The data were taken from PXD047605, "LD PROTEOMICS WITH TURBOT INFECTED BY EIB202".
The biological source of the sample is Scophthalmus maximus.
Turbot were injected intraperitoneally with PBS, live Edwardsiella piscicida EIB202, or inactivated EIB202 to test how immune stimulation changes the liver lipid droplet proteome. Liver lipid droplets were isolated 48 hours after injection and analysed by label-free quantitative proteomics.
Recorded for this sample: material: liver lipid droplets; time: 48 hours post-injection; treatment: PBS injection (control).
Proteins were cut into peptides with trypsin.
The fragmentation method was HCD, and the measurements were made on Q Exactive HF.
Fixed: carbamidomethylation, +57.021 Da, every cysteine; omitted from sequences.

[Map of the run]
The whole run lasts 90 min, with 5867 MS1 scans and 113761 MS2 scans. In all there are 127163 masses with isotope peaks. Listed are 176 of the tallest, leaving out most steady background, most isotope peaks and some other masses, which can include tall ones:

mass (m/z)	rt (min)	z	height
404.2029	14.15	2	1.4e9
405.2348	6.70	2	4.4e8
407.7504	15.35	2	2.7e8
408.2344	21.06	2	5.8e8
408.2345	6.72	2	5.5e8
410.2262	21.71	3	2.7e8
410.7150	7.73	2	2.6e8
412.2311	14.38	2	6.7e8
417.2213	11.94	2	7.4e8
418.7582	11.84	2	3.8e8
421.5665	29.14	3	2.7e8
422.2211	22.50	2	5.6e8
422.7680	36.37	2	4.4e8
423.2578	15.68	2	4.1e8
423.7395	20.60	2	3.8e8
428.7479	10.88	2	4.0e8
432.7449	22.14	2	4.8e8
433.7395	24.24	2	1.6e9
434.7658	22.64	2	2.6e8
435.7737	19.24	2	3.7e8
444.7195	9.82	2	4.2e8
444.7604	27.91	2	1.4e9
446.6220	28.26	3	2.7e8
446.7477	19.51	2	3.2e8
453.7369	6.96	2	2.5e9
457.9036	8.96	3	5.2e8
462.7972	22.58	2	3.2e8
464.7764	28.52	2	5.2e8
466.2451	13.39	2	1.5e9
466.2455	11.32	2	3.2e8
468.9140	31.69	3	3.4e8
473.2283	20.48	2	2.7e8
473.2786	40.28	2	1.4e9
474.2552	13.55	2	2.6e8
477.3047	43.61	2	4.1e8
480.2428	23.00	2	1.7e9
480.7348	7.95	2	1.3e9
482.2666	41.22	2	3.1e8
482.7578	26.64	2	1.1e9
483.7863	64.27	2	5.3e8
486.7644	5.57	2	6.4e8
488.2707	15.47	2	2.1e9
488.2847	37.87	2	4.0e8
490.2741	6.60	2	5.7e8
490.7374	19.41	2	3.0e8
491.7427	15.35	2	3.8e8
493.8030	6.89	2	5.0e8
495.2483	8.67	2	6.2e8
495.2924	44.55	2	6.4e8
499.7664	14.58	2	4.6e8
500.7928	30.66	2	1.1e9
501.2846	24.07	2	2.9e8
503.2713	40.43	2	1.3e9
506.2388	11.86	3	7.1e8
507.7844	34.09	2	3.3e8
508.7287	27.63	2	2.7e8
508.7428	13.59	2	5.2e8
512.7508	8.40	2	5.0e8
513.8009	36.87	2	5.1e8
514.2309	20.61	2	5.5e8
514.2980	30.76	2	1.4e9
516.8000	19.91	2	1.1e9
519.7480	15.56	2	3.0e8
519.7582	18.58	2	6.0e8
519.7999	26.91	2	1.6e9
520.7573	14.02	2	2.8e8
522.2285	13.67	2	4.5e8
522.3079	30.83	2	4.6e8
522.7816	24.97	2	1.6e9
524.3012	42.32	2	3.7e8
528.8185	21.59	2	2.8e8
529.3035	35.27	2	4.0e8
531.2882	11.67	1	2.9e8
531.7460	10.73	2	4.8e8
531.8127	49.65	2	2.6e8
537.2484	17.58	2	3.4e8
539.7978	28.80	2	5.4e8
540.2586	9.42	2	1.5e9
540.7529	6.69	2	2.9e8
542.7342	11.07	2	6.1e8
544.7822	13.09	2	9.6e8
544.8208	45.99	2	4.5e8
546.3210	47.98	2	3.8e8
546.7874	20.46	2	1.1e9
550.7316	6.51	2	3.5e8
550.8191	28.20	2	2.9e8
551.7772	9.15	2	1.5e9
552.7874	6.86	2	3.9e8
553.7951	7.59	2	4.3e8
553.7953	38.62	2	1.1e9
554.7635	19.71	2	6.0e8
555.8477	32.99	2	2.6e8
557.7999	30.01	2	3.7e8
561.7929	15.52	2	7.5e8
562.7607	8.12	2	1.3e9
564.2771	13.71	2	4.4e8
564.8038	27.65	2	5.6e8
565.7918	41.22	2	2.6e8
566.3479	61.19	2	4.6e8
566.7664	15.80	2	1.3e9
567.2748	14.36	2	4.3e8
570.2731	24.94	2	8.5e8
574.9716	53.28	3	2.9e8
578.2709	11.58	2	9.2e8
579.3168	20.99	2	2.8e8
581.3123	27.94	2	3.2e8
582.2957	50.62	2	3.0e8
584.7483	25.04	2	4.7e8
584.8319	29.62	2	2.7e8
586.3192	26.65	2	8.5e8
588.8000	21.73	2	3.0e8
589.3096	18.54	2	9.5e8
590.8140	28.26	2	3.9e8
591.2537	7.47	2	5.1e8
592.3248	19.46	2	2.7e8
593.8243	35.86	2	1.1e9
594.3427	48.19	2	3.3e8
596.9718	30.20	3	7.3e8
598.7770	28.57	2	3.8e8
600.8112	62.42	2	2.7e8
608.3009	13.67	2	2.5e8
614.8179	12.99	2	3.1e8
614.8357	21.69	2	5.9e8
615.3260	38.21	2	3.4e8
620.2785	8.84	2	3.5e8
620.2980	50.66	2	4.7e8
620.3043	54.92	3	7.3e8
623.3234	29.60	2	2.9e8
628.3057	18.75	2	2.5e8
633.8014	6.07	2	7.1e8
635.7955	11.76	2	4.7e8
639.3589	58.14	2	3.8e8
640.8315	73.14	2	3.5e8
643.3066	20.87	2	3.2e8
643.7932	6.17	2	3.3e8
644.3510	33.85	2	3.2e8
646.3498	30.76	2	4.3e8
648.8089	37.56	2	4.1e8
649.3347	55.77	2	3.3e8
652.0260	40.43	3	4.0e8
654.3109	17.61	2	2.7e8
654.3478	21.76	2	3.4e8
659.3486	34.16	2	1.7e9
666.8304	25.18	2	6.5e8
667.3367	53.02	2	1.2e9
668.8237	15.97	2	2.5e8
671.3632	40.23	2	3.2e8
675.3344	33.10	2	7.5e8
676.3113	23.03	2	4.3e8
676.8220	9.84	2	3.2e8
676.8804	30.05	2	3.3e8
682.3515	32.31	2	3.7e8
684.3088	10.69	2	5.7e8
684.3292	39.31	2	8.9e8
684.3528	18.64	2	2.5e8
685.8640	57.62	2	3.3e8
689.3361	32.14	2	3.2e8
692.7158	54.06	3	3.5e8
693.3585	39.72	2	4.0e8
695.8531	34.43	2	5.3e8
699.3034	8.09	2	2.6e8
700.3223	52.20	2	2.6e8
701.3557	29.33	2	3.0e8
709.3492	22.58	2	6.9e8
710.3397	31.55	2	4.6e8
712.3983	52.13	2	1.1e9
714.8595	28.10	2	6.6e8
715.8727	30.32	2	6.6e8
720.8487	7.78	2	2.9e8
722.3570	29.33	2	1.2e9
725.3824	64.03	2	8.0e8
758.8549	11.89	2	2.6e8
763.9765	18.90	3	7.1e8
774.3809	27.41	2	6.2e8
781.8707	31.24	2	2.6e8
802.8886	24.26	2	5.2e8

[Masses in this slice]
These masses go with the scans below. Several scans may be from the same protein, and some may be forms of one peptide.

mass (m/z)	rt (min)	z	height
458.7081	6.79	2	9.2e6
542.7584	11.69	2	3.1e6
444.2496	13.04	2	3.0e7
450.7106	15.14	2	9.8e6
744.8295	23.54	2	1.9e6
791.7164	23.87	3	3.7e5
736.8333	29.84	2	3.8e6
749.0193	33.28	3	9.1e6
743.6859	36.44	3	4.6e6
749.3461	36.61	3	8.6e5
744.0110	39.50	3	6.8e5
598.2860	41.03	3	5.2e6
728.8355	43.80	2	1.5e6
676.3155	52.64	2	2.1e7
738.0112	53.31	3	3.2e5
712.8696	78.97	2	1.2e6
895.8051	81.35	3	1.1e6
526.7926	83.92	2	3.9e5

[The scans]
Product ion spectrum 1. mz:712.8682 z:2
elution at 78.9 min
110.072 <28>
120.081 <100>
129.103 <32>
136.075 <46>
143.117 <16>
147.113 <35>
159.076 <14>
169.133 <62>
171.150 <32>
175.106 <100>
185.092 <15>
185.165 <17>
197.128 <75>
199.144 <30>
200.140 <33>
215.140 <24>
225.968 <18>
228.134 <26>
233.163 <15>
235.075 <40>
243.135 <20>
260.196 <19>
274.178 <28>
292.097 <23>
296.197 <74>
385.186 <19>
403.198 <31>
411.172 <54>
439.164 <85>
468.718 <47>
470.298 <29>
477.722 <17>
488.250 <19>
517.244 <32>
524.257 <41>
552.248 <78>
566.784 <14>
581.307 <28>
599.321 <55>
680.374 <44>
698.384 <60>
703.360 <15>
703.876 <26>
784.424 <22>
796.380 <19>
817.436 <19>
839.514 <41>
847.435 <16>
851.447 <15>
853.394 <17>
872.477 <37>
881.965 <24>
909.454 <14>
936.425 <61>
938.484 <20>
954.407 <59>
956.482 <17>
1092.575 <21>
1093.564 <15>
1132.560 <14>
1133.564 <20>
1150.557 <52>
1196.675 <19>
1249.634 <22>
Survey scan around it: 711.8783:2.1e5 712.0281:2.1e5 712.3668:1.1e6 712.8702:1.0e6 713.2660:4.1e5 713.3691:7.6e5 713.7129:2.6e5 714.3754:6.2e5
Assignment: unidentified

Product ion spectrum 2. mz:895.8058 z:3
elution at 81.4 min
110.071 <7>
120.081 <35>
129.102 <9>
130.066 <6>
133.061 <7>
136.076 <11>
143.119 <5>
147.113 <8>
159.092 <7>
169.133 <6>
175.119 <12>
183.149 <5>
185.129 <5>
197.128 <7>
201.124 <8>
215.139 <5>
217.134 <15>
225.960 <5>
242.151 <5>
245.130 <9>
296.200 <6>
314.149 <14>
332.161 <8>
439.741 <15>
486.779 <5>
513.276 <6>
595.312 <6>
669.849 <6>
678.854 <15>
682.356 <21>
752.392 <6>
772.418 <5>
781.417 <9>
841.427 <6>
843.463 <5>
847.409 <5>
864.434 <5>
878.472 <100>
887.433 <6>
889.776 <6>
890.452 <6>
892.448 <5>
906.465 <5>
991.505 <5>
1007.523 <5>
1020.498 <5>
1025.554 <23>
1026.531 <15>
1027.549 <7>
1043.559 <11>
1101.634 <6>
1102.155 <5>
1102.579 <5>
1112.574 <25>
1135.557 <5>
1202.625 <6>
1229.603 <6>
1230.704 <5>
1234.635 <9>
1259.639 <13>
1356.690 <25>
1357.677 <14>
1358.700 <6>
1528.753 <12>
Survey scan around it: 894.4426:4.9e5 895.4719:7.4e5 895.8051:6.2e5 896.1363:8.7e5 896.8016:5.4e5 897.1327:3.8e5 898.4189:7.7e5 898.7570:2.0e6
Assignment: LSIASTQSLAAIGDPFSFPVSSGLYR as its M+1 isotope (99%)
Fragment assignments:
  878.472 y8
  120.081 imm F
  1356.690 y12
  1112.574 y10
  1025.554 y9
  682.356 y6
  439.741 y8²⁺
  678.854 y12²⁺
  217.134 int(PF-CO)
  1026.531 b11-NH3
  314.149 int(PFS-H2O)
  1259.639 y11
  1528.753 y14
  175.119 y1
  136.076 imm Y
  1043.559 b11
  245.130 int(PF)
  781.417 y7
  332.161 int(PFS)
  201.124 b2
  197.128 int(PV)
  889.776 p-NH3³⁺
  169.133 int(PV-CO)
  669.849 y12-H2O²⁺
  513.276 y9²⁺
  595.312 y5
  296.200 b3-H2O
  185.129 int(IA)
  242.151 int(AIG)
  1007.523 y9-H2O
  892.448 y17²⁺

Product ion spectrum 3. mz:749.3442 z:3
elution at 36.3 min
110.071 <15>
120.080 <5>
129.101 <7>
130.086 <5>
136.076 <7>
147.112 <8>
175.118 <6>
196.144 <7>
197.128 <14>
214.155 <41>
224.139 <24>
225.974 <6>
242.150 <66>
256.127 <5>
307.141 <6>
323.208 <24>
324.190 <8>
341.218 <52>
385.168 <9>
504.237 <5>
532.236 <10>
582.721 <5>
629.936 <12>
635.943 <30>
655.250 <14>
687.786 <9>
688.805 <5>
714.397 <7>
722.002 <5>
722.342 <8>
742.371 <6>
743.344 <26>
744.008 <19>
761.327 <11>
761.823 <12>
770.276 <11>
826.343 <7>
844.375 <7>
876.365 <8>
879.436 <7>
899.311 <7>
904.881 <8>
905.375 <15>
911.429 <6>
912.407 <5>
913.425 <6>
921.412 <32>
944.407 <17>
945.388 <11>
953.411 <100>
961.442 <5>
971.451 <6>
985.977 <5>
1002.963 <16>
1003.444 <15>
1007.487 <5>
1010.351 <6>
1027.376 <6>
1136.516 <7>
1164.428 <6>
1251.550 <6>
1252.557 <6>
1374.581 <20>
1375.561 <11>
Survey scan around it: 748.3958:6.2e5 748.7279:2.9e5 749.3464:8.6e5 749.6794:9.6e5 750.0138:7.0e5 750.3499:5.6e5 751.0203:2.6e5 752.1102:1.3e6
Assignment: QLVPGTEFPLHQEN(deam)SNM(ox)CK (98%)
Fragment assignments:
  953.411 y16²⁺
  242.150 b2
  341.218 b3
  214.155 a2
  743.344 p-H2O³⁺
  323.208 b3-H2O
  224.139 b2-H2O
  1374.581 y11
  944.407 y16-H2O²⁺
  110.071 imm H
  905.375 y15²⁺+i
  197.128 int(VP)
  655.250 y5
  761.823 y12²⁺+i
  761.327 y12²⁺
  770.276 y6
  532.236 int(PGTEF)
  687.786 y11²⁺
  385.168 int(PGTE)
  904.881 y15²⁺
  876.365 y14²⁺
  147.112 y1
  324.190 b3-NH3
  129.101 y1-H2O
  899.311 y7
  1027.376 y8
  1010.351 y8-NH3
  307.141 y2
  1164.428 y9
  256.127 int(PGT)
  961.442 b17-H2O²⁺
  130.086 y1-NH3
  582.721 y9²⁺
  120.080 imm F

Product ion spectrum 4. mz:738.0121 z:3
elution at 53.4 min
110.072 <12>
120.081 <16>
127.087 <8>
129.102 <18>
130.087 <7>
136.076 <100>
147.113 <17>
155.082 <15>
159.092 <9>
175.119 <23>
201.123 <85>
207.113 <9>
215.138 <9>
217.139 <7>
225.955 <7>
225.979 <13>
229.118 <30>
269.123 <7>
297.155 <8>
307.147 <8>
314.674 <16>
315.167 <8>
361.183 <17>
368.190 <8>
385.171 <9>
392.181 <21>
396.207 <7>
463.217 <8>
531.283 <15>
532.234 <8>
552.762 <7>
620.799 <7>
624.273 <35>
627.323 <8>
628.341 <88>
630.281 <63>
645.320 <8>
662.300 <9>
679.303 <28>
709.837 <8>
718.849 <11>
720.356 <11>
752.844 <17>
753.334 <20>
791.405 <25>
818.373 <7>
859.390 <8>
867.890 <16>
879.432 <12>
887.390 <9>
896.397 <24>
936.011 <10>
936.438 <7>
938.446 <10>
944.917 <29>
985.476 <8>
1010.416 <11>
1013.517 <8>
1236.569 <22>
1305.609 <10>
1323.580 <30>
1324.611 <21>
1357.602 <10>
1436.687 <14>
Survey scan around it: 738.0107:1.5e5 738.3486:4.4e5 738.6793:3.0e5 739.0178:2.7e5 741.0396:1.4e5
Assignment: (pyro)-QLVPGTEFPLHQENSNMCK (90%)
Fragment assignments:
  630.281 y16³⁺
  944.917 y16²⁺
  679.303 y11²⁺
  896.397 y15²⁺
  129.102 y1-H2O
  752.844 y12²⁺
  147.113 y1
  120.081 imm F
  867.890 y14²⁺
  110.072 imm H
  1010.416 y8
  1357.602 y11
  887.390 y15-H2O²⁺
  207.113 b2-H2O
  307.147 y2
  130.087 y1-NH3

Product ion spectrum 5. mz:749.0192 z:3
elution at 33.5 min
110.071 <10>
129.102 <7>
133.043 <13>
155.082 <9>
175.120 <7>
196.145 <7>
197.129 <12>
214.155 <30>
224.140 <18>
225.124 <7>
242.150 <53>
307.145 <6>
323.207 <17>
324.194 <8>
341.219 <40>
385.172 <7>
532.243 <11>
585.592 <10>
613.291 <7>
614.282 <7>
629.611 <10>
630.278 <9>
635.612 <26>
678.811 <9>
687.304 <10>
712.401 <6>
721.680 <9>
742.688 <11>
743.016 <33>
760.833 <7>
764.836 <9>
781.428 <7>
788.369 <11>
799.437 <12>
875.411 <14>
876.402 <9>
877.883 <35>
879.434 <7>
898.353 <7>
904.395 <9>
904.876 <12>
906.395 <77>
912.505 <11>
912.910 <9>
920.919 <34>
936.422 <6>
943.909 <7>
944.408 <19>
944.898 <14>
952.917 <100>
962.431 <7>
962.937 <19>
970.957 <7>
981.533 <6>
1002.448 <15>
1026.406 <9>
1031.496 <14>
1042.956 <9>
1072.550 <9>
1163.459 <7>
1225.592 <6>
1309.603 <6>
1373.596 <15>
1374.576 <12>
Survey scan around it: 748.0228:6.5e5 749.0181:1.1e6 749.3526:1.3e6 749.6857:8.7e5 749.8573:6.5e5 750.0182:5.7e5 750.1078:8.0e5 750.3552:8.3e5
Compared with scan 3, the neutral mass is about 0.97 Da lighter. Recurring here: scan 3's b2, b3 and y2. Shifted by that mass, divided by the ion's charge: scan 3's y7 to 898.353, y8 to 1026.406, y9 to 1163.459, y11 to 1373.596, y11²⁺ to 687.304.
Assignment: QLVPGTEFPLHQENSNM(ox)CK (99%)
Fragment assignments:
  952.917 y16²⁺
  242.150 b2
  341.219 b3
  920.919 y16-CH4SO²⁺
  743.016 p-H2O³⁺
  214.155 a2
  635.612 y16³⁺
  944.408 y16-NH3²⁺
  224.140 b2-H2O
  323.207 b3-H2O
  1002.448 y17²⁺
  1373.596 y11
  133.043 imm C(cam)
  197.129 int(VP)
  532.243 int(PGTEF)
  687.304 y11²⁺
  110.071 imm H
  904.395 y15²⁺
  1026.406 y8
  155.082 int(PG)
  324.194 b3-NH3
  898.353 y7
  129.102 y1-H2O
  760.833 y12²⁺
  1163.459 y9
  385.172 int(PGTE)
  225.124 b2-NH3
  943.909 y16-H2O²⁺
  307.145 y2
  1309.603 y11-CH4SO

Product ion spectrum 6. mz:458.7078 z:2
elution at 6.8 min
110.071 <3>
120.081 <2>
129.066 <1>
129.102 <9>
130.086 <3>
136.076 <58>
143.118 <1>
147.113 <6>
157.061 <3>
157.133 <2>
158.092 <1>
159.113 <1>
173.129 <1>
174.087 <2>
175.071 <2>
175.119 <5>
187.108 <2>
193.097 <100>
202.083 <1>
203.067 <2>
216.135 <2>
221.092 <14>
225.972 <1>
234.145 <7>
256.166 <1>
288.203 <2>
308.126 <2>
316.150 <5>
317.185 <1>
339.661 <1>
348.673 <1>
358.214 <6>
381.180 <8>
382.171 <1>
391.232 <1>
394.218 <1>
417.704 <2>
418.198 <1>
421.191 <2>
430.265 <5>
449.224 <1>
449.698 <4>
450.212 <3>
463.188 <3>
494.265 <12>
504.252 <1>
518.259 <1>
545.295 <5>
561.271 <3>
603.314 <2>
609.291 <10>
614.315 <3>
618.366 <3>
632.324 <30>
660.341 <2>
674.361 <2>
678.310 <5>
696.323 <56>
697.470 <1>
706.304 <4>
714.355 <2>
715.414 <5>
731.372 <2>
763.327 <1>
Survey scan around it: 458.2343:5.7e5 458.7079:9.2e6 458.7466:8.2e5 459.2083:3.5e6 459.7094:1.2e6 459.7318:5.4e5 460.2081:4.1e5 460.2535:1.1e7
Assignment: GYSDLM(ox)SK (99%)
Fragment assignments:
  193.097 a2
  136.076 imm Y
  696.323 y6
  632.324 y6-CH4SO
  221.092 b2
  494.265 y4
  609.291 y5
  129.102 y1-H2O
  381.180 y3
  234.145 y2
  147.113 y1
  316.150 int(SDL)
  545.295 y5-CH4SO
  430.265 y4-CH4SO
  678.310 y6-H2O
  706.304 b7-CH4SO
  463.188 int(SDLM(ox))
  130.086 y1-NH3
  216.135 y2-H2O
  421.191 y7-H2O²⁺
  203.067 int(SD)
  175.071 int(SD-CO)
  308.126 b3
  317.185 y3-CH4SO
  339.661 y6-H2O²⁺

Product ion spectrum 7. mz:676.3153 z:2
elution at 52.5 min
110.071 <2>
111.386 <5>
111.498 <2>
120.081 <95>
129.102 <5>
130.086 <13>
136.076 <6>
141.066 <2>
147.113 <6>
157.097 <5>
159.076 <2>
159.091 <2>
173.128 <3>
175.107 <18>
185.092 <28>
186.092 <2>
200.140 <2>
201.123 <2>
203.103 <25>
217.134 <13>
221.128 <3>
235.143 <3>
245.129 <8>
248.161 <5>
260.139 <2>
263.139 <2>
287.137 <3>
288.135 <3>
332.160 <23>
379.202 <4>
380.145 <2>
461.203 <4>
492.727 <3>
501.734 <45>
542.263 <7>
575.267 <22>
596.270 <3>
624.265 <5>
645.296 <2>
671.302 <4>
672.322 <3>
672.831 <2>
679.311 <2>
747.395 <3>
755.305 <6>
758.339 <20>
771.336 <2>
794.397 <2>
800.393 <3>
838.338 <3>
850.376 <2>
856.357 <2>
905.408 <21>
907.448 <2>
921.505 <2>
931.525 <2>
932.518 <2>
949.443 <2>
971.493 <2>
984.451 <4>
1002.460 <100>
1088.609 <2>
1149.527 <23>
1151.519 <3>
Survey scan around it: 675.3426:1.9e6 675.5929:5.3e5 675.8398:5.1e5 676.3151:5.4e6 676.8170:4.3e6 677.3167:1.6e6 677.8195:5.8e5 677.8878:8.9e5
Assignment: TTFPFSEYMTK (99%)
Fragment assignments:
  1002.460 y8
  120.081 imm F
  501.734 y8²⁺
  185.092 b2-H2O
  203.103 b2
  1149.527 y9
  332.160 b3-H2O
  575.267 y9²⁺
  905.408 y7
  758.339 y6
  175.107 a2
  130.086 y1-NH3
  217.134 int(FP-CO)
  245.129 int(FP)
  542.263 y4
  136.076 imm Y
  147.113 y1
  755.305 int(PFSEYM)
  129.102 y1-H2O
  624.265 int(PFSEY)
  248.161 y2
  984.451 y8-H2O
  461.203 int(PFSE)
  379.202 y3
  671.302 y5
  492.727 y8-H2O²⁺
  380.145 int(SEY)

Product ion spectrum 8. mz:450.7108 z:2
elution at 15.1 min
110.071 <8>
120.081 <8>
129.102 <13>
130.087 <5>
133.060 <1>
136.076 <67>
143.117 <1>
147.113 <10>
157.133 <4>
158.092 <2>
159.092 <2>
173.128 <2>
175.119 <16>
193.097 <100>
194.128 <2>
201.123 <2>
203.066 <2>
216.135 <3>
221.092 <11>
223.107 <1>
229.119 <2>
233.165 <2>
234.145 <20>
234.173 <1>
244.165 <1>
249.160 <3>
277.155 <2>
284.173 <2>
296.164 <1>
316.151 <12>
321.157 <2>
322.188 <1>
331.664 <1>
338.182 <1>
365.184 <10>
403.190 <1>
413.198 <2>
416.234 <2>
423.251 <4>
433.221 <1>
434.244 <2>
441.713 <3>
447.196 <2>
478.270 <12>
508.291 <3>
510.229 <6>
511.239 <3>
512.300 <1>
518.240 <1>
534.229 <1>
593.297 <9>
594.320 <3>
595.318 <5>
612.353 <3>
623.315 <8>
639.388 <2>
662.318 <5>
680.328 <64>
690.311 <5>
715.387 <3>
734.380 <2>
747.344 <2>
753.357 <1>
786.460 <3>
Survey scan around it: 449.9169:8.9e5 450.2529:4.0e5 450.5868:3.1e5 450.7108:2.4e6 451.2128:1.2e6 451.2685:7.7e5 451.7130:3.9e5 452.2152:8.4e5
Against scan 6, the neutral mass is about 15.99 Da lighter. Shared peaks include scan 6's b2, y1 and y2. Shifted by that mass: scan 6's y3 to 365.184, y4 to 478.270, y5 to 593.297, y6 to 680.328.
Assignment: GYSDLMSK (99%)
Fragment assignments:
  193.097 a2
  136.076 imm Y
  680.328 y6
  234.145 y2
  129.102 y1-H2O
  478.270 y4
  316.151 int(SDL)
  221.092 b2
  365.184 y3
  147.113 y1
  593.297 y5
  130.087 y1-NH3
  662.318 y6-H2O
  216.135 y2-H2O
  229.119 int(DL)
  413.198 y7-H2O²⁺
  203.066 int(SD)
  201.123 int(DL-CO)
  331.664 y6-H2O²⁺

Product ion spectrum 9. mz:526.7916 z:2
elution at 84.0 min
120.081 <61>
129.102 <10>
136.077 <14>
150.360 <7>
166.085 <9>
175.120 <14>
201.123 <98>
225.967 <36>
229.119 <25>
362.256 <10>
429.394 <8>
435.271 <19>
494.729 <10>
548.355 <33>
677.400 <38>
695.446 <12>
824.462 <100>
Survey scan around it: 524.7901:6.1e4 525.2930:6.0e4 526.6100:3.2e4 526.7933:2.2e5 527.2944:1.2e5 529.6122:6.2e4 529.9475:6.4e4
Assignment: DIFELLFR (99%)
Fragment assignments:
  824.462 y6
  201.123 a2
  120.081 imm F
  677.400 y5
  548.355 y4
  229.119 b2
  435.271 y3
  175.120 y1

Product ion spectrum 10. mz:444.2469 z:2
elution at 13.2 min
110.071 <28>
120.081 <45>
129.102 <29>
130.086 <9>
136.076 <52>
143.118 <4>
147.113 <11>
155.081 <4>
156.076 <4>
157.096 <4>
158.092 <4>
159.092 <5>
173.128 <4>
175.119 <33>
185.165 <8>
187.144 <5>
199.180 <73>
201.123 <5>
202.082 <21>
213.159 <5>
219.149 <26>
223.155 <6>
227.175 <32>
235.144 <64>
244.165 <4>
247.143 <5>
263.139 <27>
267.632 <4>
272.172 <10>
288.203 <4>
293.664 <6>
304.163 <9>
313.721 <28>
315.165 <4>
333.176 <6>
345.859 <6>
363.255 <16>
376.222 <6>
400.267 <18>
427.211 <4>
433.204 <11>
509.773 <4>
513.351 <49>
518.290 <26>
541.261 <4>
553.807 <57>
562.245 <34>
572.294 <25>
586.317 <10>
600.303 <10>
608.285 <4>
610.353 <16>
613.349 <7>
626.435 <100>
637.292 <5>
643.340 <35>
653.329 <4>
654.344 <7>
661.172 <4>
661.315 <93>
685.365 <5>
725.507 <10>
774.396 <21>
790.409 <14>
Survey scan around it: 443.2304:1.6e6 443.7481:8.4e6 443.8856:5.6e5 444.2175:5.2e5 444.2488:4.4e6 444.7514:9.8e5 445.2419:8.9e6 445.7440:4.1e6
Assignment: LLVEEER (99%)
Fragment assignments:
  661.315 y5
  199.180 a2
  562.245 y4
  175.119 y1
  227.175 b2
  774.396 y6
  433.204 y3
  304.163 y2
  158.092 y1-NH3
Looks chimeric with: YVILKPR (2+), giving b2 263.139, y2 272.172, b3 376.222, y3 400.267, y4 513.351, y5 626.435, y6 725.507

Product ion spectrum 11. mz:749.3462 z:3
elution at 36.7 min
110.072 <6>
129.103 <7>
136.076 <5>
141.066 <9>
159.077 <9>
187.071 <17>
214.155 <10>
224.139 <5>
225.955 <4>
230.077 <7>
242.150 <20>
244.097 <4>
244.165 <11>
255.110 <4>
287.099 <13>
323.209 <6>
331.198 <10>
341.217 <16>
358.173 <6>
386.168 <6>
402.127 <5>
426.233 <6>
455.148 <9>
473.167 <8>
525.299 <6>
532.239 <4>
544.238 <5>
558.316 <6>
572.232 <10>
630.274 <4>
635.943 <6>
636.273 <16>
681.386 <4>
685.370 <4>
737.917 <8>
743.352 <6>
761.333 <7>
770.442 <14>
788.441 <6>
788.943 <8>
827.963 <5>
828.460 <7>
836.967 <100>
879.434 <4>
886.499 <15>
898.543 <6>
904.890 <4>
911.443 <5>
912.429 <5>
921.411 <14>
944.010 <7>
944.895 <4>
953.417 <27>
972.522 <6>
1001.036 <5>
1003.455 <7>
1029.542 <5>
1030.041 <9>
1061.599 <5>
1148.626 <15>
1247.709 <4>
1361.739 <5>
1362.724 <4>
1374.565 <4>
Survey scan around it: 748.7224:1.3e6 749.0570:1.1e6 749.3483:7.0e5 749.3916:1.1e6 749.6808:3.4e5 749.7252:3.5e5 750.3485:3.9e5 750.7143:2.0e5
Assignment: QLVPGTEFPLHQEN(deam)SNM(ox)CK (40%); QLVPGTEFPLHQENSN(deam)M(ox)CK (35%)
Localization is not certain.
Fragment assignments under the best match:
  953.417 y16²⁺
  242.150 b2
  341.217 b3
  921.411 y16-CH4SO²⁺
  214.155 a2
  129.103 y1-H2O
  761.333 y12²⁺
  635.943 y16³⁺
  323.209 b3-H2O
  743.352 p-H2O³⁺
  110.072 imm H
  224.139 b2-H2O
  1374.565 y11
  944.895 y16-NH3²⁺
  904.890 y15²⁺

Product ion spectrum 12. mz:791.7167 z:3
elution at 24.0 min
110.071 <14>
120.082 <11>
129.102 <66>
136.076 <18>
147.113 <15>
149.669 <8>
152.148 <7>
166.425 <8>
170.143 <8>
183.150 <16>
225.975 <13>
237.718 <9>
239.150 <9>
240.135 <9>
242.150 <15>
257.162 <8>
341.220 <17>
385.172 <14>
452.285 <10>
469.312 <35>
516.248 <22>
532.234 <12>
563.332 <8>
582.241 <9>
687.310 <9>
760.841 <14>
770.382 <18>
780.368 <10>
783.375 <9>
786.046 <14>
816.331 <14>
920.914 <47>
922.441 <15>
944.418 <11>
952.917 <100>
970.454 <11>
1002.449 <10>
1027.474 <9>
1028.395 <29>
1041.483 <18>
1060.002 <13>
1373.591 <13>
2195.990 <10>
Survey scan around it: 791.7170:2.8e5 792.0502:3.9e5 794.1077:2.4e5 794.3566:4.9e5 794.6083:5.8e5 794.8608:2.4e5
Compared with scan 5, the neutral mass is about 128.09 Da heavier. Recurring here: that scan's y11, y11²⁺, y12²⁺, y16²⁺ and y17²⁺. Shifted by that mass: that scan's b3 to 469.312 (b4 here).
Assignment: KQLVPGTEFPLHQENSNM(ox)CK (90%)
Fragment assignments:
  952.917 y16²⁺
  129.102 y1-H2O
  920.914 y16-CH4SO²⁺
  469.312 b4
  770.382 p-CH4SO³⁺
  341.220 int(QLV)
  147.113 y1
  760.841 y12²⁺
  786.046 p-NH3³⁺
  110.071 imm H
  385.172 int(PGTE)
  1373.591 y11
  944.418 y16-NH3²⁺
  120.082 imm F
  970.454 y17-CH4SO²⁺
  1002.449 y17²⁺
  452.285 b4-NH3
  240.135 b2-NH3
  239.150 b2-H2O
  687.310 y11²⁺
  582.241 y9²⁺
  257.162 b2

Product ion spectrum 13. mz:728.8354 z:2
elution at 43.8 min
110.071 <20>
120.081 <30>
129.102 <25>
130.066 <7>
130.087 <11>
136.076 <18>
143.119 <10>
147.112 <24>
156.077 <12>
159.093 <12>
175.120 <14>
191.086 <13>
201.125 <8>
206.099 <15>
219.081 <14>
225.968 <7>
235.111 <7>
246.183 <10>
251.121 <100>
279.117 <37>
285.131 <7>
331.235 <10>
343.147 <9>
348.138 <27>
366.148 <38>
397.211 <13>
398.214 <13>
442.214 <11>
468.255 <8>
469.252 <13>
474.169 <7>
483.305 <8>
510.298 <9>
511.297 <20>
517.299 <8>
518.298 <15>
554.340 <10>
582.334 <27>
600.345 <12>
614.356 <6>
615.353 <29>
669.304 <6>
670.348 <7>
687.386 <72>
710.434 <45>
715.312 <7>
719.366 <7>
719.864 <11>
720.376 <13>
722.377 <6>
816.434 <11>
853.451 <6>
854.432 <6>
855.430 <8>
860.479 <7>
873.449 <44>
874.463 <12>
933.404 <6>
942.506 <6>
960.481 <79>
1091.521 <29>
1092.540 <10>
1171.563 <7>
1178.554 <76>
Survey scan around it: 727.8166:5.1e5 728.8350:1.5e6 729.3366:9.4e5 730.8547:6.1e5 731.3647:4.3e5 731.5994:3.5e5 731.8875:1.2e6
Assignment: MFSMSGEPMNVVK (99%)
Fragment assignments:
  251.121 a2
  960.481 y9
  1178.554 y11
  687.386 y6
  873.449 y8
  366.148 b3
  279.117 b2
  120.081 imm F
  1091.521 y10
  348.138 b3-H2O
  129.102 y1-H2O
  147.112 y1
  219.081 int(SM)
  191.086 int(SM-CO)
  130.087 y1-NH3
  442.214 int(PMNV)
  816.434 y7
  246.183 y2

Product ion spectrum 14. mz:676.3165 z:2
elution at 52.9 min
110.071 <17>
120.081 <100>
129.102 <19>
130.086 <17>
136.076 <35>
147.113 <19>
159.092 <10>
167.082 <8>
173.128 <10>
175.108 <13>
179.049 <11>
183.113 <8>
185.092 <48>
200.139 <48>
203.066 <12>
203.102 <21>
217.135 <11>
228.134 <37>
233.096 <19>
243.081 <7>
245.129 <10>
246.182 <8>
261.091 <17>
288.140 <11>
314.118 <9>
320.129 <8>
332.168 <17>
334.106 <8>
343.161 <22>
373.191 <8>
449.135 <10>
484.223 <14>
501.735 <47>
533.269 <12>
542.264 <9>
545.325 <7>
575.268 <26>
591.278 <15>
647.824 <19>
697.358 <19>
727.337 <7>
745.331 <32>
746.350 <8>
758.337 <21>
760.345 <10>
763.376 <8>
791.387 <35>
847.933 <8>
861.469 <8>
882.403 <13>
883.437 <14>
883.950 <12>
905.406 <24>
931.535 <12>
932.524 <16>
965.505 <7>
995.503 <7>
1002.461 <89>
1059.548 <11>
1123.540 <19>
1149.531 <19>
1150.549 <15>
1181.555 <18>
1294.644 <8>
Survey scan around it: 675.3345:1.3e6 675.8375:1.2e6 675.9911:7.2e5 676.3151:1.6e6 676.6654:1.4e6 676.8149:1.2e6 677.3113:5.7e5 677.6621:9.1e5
Same precursor as scan 7 and at about the same time. Shared peaks include scan 7's y1, y4, y6, y7, y8, y8²⁺, y9 and y9²⁺.
Assignment: TTFPFSEYMTK (99%)
Fragment assignments:
  120.081 imm F
  1002.461 y8
  185.092 b2-H2O
  501.735 y8²⁺
  136.076 imm Y
  575.268 y9²⁺
  905.406 y7
  758.337 y6
  203.102 b2
  233.096 int(MT)
  1149.531 y9
  129.102 y1-H2O
  147.113 y1
  130.086 y1-NH3
  175.108 a2
  217.135 int(FP-CO)
  245.129 int(FP)
  542.264 y4
Looks chimeric with: EMALGMVIGELHPDDRDK (3+), giving b2 261.091, y4 533.269, y7 882.403, y10 1181.555, y11 1294.644

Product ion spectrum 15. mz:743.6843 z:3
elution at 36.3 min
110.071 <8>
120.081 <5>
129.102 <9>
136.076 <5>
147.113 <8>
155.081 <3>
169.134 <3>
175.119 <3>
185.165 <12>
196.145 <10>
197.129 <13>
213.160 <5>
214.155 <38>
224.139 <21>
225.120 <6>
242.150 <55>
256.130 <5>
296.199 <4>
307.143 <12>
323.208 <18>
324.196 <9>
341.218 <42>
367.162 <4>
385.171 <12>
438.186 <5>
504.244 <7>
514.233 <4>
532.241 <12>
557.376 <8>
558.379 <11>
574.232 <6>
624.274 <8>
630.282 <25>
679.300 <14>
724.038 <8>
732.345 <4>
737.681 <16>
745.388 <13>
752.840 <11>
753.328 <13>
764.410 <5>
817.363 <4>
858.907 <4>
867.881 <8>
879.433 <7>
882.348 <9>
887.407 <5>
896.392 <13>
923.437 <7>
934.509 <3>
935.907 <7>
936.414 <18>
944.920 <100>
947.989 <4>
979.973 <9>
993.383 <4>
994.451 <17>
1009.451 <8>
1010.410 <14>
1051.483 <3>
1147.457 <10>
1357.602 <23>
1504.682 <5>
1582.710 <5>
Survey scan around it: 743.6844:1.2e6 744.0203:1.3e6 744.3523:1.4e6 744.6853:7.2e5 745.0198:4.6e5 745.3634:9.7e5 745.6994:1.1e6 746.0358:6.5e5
Against scan 5, this peptide measures about 16.00 Da lighter. Recurring here: scan 5's b2, b3 and y2. Shifted by that mass, divided by the ion's charge: that scan's y7 to 882.348, y8 to 1010.410, y9 to 1147.457, y11 to 1357.602, y11²⁺ to 679.300.
Assignment: QLVPGTEFPLHQENSNMCK (99%)
Fragment assignments:
  944.920 y16²⁺
  242.150 b2
  341.218 b3
  214.155 a2
  630.282 y16³⁺
  1357.602 y11
  224.139 b2-H2O
  323.208 b3-H2O
  936.414 y16-NH3²⁺
  994.451 y17²⁺
  737.681 p-H2O³⁺
  1010.410 y8
  679.300 y11²⁺
  197.129 int(VP)
  896.392 y15²⁺
  385.171 int(PGTE)
  307.143 y2
  185.165 int(LV-CO)
  532.241 int(PGTEF)
  752.840 y12²⁺
  1147.457 y9
  129.102 y1-H2O
  324.196 b3-NH3
  882.348 y7
  110.071 imm H
  147.113 y1
  867.881 y14²⁺
  935.907 y16-H2O²⁺
  574.232 y9²⁺
  225.120 b2-NH3
  256.130 int(PGT)
  213.160 int(LV)
  438.186 y3
  1504.682 y12
  120.081 imm F
  993.383 y8-NH3
  817.363 y13²⁺
  169.134 int(VP-CO)
  155.081 int(PG)

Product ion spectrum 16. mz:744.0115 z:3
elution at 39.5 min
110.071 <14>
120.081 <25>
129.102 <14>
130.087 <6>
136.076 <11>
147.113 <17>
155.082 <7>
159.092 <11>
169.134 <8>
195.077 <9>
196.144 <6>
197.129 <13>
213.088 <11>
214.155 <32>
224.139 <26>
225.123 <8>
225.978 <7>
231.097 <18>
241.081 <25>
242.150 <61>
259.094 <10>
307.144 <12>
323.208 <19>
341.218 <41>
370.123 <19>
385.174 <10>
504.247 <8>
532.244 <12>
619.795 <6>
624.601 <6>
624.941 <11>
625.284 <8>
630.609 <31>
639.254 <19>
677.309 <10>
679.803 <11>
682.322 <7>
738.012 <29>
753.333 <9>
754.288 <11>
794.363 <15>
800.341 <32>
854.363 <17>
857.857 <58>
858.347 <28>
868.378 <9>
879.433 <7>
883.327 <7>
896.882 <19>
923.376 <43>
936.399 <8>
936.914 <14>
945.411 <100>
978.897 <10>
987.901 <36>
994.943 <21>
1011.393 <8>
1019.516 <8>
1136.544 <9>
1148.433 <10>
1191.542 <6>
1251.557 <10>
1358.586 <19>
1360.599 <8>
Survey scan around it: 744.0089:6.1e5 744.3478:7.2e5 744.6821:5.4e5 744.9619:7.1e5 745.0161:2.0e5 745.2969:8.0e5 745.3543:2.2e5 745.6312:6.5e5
Relative to scan 15, the neutral mass is about 0.98 Da heavier. Shared peaks include scan 15's b2, b3, y1 and y2. Moved by the same mass, divided by the ion's charge: scan 15's y7 to 883.327, y8 to 1011.393, y9 to 1148.433, y11 to 1358.586, y11²⁺ to 679.803.
Assignment: QLVPGTEFPLHQEN(deam)SNMCK (95%)
Fragment assignments:
  945.411 y16²⁺
  242.150 b2
  341.218 b3
  214.155 a2
  630.609 y16³⁺
  738.012 p-H2O³⁺
  224.139 b2-H2O
  120.081 imm F
  994.943 y17²⁺
  639.254 y5
  896.882 y15²⁺
  1358.586 y11
  323.208 b3-H2O
  231.097 int(TE)
  147.113 y1
  129.102 y1-H2O
  110.071 imm H
  936.914 y16-NH3²⁺
  197.129 int(VP)
  307.144 y2
  532.244 int(PGTEF)
  754.288 y6
  679.803 y11²⁺
  213.088 int(TE-H2O)
  1148.433 y9
  385.174 int(PGTE)
  753.333 y12²⁺
  868.378 y14²⁺
  936.399 y16-H2O²⁺
  169.134 int(VP-CO)
  1011.393 y8
  225.123 b2-NH3
  883.327 y7
  155.082 int(PG)
  130.087 y1-NH3

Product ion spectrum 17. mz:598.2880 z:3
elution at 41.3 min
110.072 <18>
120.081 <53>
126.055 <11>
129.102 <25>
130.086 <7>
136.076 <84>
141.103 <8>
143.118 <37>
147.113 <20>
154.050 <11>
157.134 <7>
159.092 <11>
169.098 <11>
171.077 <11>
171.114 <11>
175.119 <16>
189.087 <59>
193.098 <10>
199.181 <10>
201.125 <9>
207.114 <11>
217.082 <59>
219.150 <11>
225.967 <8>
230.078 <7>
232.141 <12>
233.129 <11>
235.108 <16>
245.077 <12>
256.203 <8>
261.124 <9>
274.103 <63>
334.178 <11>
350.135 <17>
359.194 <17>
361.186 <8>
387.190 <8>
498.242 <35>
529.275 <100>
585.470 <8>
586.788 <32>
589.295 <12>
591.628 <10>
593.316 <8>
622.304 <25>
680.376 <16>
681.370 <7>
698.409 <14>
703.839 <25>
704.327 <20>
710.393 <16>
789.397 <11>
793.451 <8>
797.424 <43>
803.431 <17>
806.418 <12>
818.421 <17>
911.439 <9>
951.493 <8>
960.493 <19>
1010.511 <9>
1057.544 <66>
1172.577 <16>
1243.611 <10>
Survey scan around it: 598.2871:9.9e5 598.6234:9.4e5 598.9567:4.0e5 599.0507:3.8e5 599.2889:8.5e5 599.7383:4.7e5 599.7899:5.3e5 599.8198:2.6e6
Assignment: SEGLYADPYSLVHEGR (99%)
Fragment assignments:
  529.275 y9²⁺
  136.076 imm Y
  1057.544 y9
  274.103 b3
  189.087 a2
  217.082 b2
  797.424 y7
  143.118 int(GL-CO)
  498.242 y4
  586.788 y10²⁺
  703.839 y12²⁺
  622.304 y11²⁺
  960.493 y8
  110.072 imm H
  359.194 a4
  350.135 int(YAD)
  175.119 y1
  235.108 int(YA)
  710.393 y6
  1172.577 y10
  232.141 y2
  171.114 int(GL)
  233.129 int(PY-CO)
  334.178 int(GLY)
  207.114 int(YA-CO)
  1243.611 y11
  201.125 int(SL)
  261.124 int(PY)
  387.190 b4
  361.186 y3

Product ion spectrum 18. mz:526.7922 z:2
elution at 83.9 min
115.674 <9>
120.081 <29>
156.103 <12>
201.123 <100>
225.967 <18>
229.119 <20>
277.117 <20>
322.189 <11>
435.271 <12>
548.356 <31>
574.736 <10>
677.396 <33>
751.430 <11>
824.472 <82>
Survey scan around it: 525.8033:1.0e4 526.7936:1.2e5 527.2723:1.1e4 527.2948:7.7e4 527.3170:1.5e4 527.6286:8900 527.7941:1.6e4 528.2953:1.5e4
Same precursor as scan 9 and at about the same time. Recurring here: that scan's b2, y3, y4, y5 and y6.
Assignment: DIFELLFR (99%)
Fragment assignments:
  201.123 a2
  824.472 y6
  677.396 y5
  548.356 y4
  120.081 imm F
  277.117 int(FE)
  229.119 b2
  435.271 y3
  322.189 y2

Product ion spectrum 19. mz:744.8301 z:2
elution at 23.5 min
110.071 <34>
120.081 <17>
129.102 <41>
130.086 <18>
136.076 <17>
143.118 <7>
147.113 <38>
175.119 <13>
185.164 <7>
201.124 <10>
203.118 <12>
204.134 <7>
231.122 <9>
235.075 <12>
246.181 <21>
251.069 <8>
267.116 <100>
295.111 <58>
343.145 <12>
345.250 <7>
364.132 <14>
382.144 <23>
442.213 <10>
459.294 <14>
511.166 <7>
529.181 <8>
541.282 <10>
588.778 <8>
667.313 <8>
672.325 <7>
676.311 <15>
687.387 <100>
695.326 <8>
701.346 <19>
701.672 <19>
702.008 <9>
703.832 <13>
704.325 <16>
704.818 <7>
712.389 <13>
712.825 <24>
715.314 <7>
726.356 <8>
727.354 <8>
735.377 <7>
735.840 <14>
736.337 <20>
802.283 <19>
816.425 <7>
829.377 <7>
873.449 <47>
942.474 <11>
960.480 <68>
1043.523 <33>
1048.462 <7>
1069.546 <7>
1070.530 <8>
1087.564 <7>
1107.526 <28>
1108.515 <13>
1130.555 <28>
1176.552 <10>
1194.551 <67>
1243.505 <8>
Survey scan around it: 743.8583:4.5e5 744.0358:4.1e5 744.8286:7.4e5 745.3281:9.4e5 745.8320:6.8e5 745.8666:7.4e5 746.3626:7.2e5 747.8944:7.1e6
Relative to scan 13, this peptide measures about 31.99 Da heavier. The peaks in common include scan 13's y1, y2, y6, y7, y8 and y9.
Assignment: M(ox)FSM(ox)SGEPMNVVK (99%)
Fragment assignments:
  687.387 y6
  267.116 a2
  960.480 y9
  1194.551 y11
  295.111 b2
  873.449 y8
  129.102 y1-H2O
  147.113 y1
  1043.523 y10-CH4SO
  1107.526 y10
  1130.555 y11-CH4SO
  382.144 b3
  246.181 y2
  802.283 b7
  130.086 y1-NH3
  120.081 imm F
  459.294 y4
  364.132 b3-H2O
  343.145 int(PMN)
  235.075 int(SM(ox))
  942.474 y9-H2O
  442.213 int(PMNV)
  541.282 int(PMNVV)
  1176.552 y11-H2O
  529.181 b4
  588.778 y11-H2O²⁺
  345.250 y3
  511.166 b4-H2O
  816.425 y7

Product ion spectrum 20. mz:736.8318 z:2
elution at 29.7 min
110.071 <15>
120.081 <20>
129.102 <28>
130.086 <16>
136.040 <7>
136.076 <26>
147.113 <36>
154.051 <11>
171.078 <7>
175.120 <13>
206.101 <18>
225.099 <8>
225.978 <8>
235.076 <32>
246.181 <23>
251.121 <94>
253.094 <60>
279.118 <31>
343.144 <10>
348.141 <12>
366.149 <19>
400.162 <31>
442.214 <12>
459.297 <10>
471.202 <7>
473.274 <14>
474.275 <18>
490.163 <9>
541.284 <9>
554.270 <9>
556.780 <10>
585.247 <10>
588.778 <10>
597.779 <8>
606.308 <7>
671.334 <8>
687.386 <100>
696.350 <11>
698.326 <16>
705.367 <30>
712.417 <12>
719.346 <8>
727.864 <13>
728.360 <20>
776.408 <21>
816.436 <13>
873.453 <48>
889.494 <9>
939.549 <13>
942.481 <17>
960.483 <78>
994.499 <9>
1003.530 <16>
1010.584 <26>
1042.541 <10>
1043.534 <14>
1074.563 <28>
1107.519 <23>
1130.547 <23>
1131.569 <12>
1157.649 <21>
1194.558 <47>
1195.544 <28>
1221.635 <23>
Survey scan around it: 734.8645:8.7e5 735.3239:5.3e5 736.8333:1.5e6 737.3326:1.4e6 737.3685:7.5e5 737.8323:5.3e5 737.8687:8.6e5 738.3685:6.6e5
Compared with scan 19, the neutral mass is about 16.00 Da lighter. Recurring here: that scan's y2, y4, y6, y7, y8, y9, y10 and y11. Shifted by that mass: scan 19's b2 to 279.118, b3 to 366.149.
Assignment: MFSM(ox)SGEPMNVVK (99%)
Fragment assignments:
  687.386 y6
  251.121 a2
  960.483 y9
  873.453 y8
  1194.558 y11
  147.113 y1
  235.076 int(SM(ox))
  279.118 b2
  129.102 y1-H2O
  1130.547 y11-CH4SO
  246.181 y2
  1107.519 y10
  120.081 imm F
  366.149 b3
  942.481 y9-H2O
  130.086 y1-NH3
  816.436 y7
  348.141 b3-H2O
  442.214 int(PMNV)
  459.297 y4
  343.144 int(PMN)
  588.778 y11-H2O²⁺
  541.284 int(PMNVV)
  554.270 y10²⁺
  597.779 y11²⁺
Looks chimeric with: DHFANLAVNAVM(ox)R (2+), giving y1 175.120, b2 253.094, b3 400.162, b4 471.202, b5 585.247, y5 606.308, b6 698.326, y7 776.408, y8 889.494

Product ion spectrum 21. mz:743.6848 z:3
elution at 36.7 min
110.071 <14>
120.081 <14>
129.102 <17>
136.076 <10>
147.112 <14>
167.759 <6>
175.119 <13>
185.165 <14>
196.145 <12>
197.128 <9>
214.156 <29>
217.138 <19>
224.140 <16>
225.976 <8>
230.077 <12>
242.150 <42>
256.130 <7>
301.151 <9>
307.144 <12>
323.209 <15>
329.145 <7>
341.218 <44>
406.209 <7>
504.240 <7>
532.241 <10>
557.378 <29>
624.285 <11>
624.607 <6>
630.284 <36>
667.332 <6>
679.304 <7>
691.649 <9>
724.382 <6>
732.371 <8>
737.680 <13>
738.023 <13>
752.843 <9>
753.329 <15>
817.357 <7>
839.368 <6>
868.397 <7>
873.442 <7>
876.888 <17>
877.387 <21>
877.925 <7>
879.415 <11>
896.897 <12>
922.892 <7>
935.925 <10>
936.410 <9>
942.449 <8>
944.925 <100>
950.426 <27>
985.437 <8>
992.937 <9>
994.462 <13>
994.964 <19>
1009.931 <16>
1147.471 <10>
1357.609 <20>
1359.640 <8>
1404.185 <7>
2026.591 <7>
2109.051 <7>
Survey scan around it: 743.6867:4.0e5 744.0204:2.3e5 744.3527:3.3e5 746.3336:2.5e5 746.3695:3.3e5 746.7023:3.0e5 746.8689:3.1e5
The same precursor as scan 15 and at about the same time. The peaks in common include that scan's y9, y11, y11²⁺, y12²⁺, y13²⁺, y16²⁺, y16³⁺ and y17²⁺.
Assignment: QLVPGTEFPLHQENSNMCK (90%)
Fragment assignments:
  944.925 y16²⁺
  341.218 b3
  242.150 b2
  630.284 y16³⁺
  214.156 a2
  1357.609 y11
  994.964 y17²⁺+i
  129.102 y1-H2O
  224.140 b2-H2O
  323.209 b3-H2O
  110.071 imm H
  120.081 imm F
  147.112 y1
  737.680 p-H2O³⁺
  738.023 p-NH3³⁺
  994.462 y17²⁺
  307.144 y2
  532.241 int(PGTEF)
  935.925 y16-H2O²⁺
  1147.471 y9
  197.128 int(VP)
  936.410 y16-NH3²⁺
  752.843 y12²⁺
  985.437 y17-H2O²⁺
  817.357 y13²⁺
  679.304 y11²⁺
  256.130 int(PGT)

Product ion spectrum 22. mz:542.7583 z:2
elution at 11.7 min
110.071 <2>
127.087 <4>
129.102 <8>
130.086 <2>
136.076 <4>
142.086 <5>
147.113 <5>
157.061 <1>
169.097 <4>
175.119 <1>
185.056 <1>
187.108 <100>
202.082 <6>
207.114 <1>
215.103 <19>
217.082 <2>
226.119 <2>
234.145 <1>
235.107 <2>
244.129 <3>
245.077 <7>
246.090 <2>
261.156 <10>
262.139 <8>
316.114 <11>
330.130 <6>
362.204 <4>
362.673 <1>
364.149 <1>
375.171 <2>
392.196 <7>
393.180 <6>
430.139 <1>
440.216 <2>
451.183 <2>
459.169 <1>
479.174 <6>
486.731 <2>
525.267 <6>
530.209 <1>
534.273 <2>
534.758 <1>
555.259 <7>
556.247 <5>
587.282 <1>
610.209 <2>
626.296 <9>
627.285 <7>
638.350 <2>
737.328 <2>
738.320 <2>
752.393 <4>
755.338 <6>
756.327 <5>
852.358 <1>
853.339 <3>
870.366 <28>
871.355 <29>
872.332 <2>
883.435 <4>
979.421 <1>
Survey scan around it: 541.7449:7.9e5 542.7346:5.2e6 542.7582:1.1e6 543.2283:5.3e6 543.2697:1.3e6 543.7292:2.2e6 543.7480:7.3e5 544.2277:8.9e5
Assignment: SNMNIYGASK (90%)
Fragment assignments:
  129.102 y1-H2O
  202.082 b2
  525.267 y5
  147.113 y1
  136.076 imm Y
  362.204 y4
  752.393 y7
  883.435 y8
  130.086 y1-NH3
  638.350 y6
  234.145 y2
  185.056 b2-NH3
  430.139 b4-NH3
Looks chimeric with: DVDEAYMNK (2+), giving b2 215.103, y2 261.156, b3 330.130, y3 392.196, b4 459.169, b5 530.209, y4 555.259, y5 626.296, y6 755.338, y7 870.366

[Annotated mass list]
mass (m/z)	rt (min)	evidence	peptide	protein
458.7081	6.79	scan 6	GYSDLM(ox)SK	Microsomal triglyceride transfer protein (A0A089GR61)
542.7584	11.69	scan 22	SNMNIYGASK	Microsomal triglyceride transfer protein (A0A089GR61)
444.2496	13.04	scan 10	LLVEEER	SRC kinase signaling inhibitor 1a (A0A8D3DJB6)
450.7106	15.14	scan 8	GYSDLMSK	Microsomal triglyceride transfer protein (A0A089GR61)
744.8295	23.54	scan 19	M(ox)FSM(ox)SGEPMNVVK	Microsomal triglyceride transfer protein (A0A089GR61)
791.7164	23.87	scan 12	KQLVPGTEFPLHQENSNM(ox)CK	Microsomal triglyceride transfer protein (A0A089GR61)
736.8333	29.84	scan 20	MFSM(ox)SGEPMNVVK	Microsomal triglyceride transfer protein (A0A089GR61)
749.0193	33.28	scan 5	QLVPGTEFPLHQENSNM(ox)CK	Microsomal triglyceride transfer protein (A0A089GR61)
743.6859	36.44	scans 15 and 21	QLVPGTEFPLHQENSNMCK	Microsomal triglyceride transfer protein (A0A089GR61)
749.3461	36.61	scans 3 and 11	QLVPGTEFPLHQEN(deam)SNM(ox)CK	Microsomal triglyceride transfer protein (A0A089GR61)
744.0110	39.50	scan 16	QLVPGTEFPLHQEN(deam)SNMCK	Microsomal triglyceride transfer protein (A0A089GR61)
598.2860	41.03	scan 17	SEGLYADPYSLVHEGR	SRC kinase signaling inhibitor 1a (A0A8D3DJB6)
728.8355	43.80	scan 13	MFSMSGEPMNVVK	Microsomal triglyceride transfer protein (A0A089GR61)
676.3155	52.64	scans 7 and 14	TTFPFSEYMTK	Microsomal triglyceride transfer protein (A0A089GR61)
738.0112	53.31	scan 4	(pyro)-QLVPGTEFPLHQENSNMCK	Microsomal triglyceride transfer protein (A0A089GR61)
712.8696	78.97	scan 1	unknown	-
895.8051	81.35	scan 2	LSIASTQSLAAIGDPFSFPVSSGLYR as its M+1 isotope	SRC kinase signaling inhibitor 1a (A0A8D3DJB6)
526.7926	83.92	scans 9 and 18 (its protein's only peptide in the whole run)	DIFELLFR	Phosphatidylinositol-3,5-bisphosphate 3-phosphatase (A0A6A4TQW9) (rests on one peptide)

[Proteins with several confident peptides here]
- Scans 2, 10 and 17: 3 peptides of SRC kinase signaling inhibitor 1a (A0A8D3DJB6). These scans cover residues 391-432 and 739-745 of its 1493 residues.
- Scans 3, 4, 5, 6, 7, 8, 12, 13, 14, 15, 16, 19, 20, 21 and 22: 6 peptides of Microsomal triglyceride transfer protein (A0A089GR61). These scans cover residues 648-657, 711-731, 835-845 and 862-881 of its 888 residues. Scan 11 may belong here too.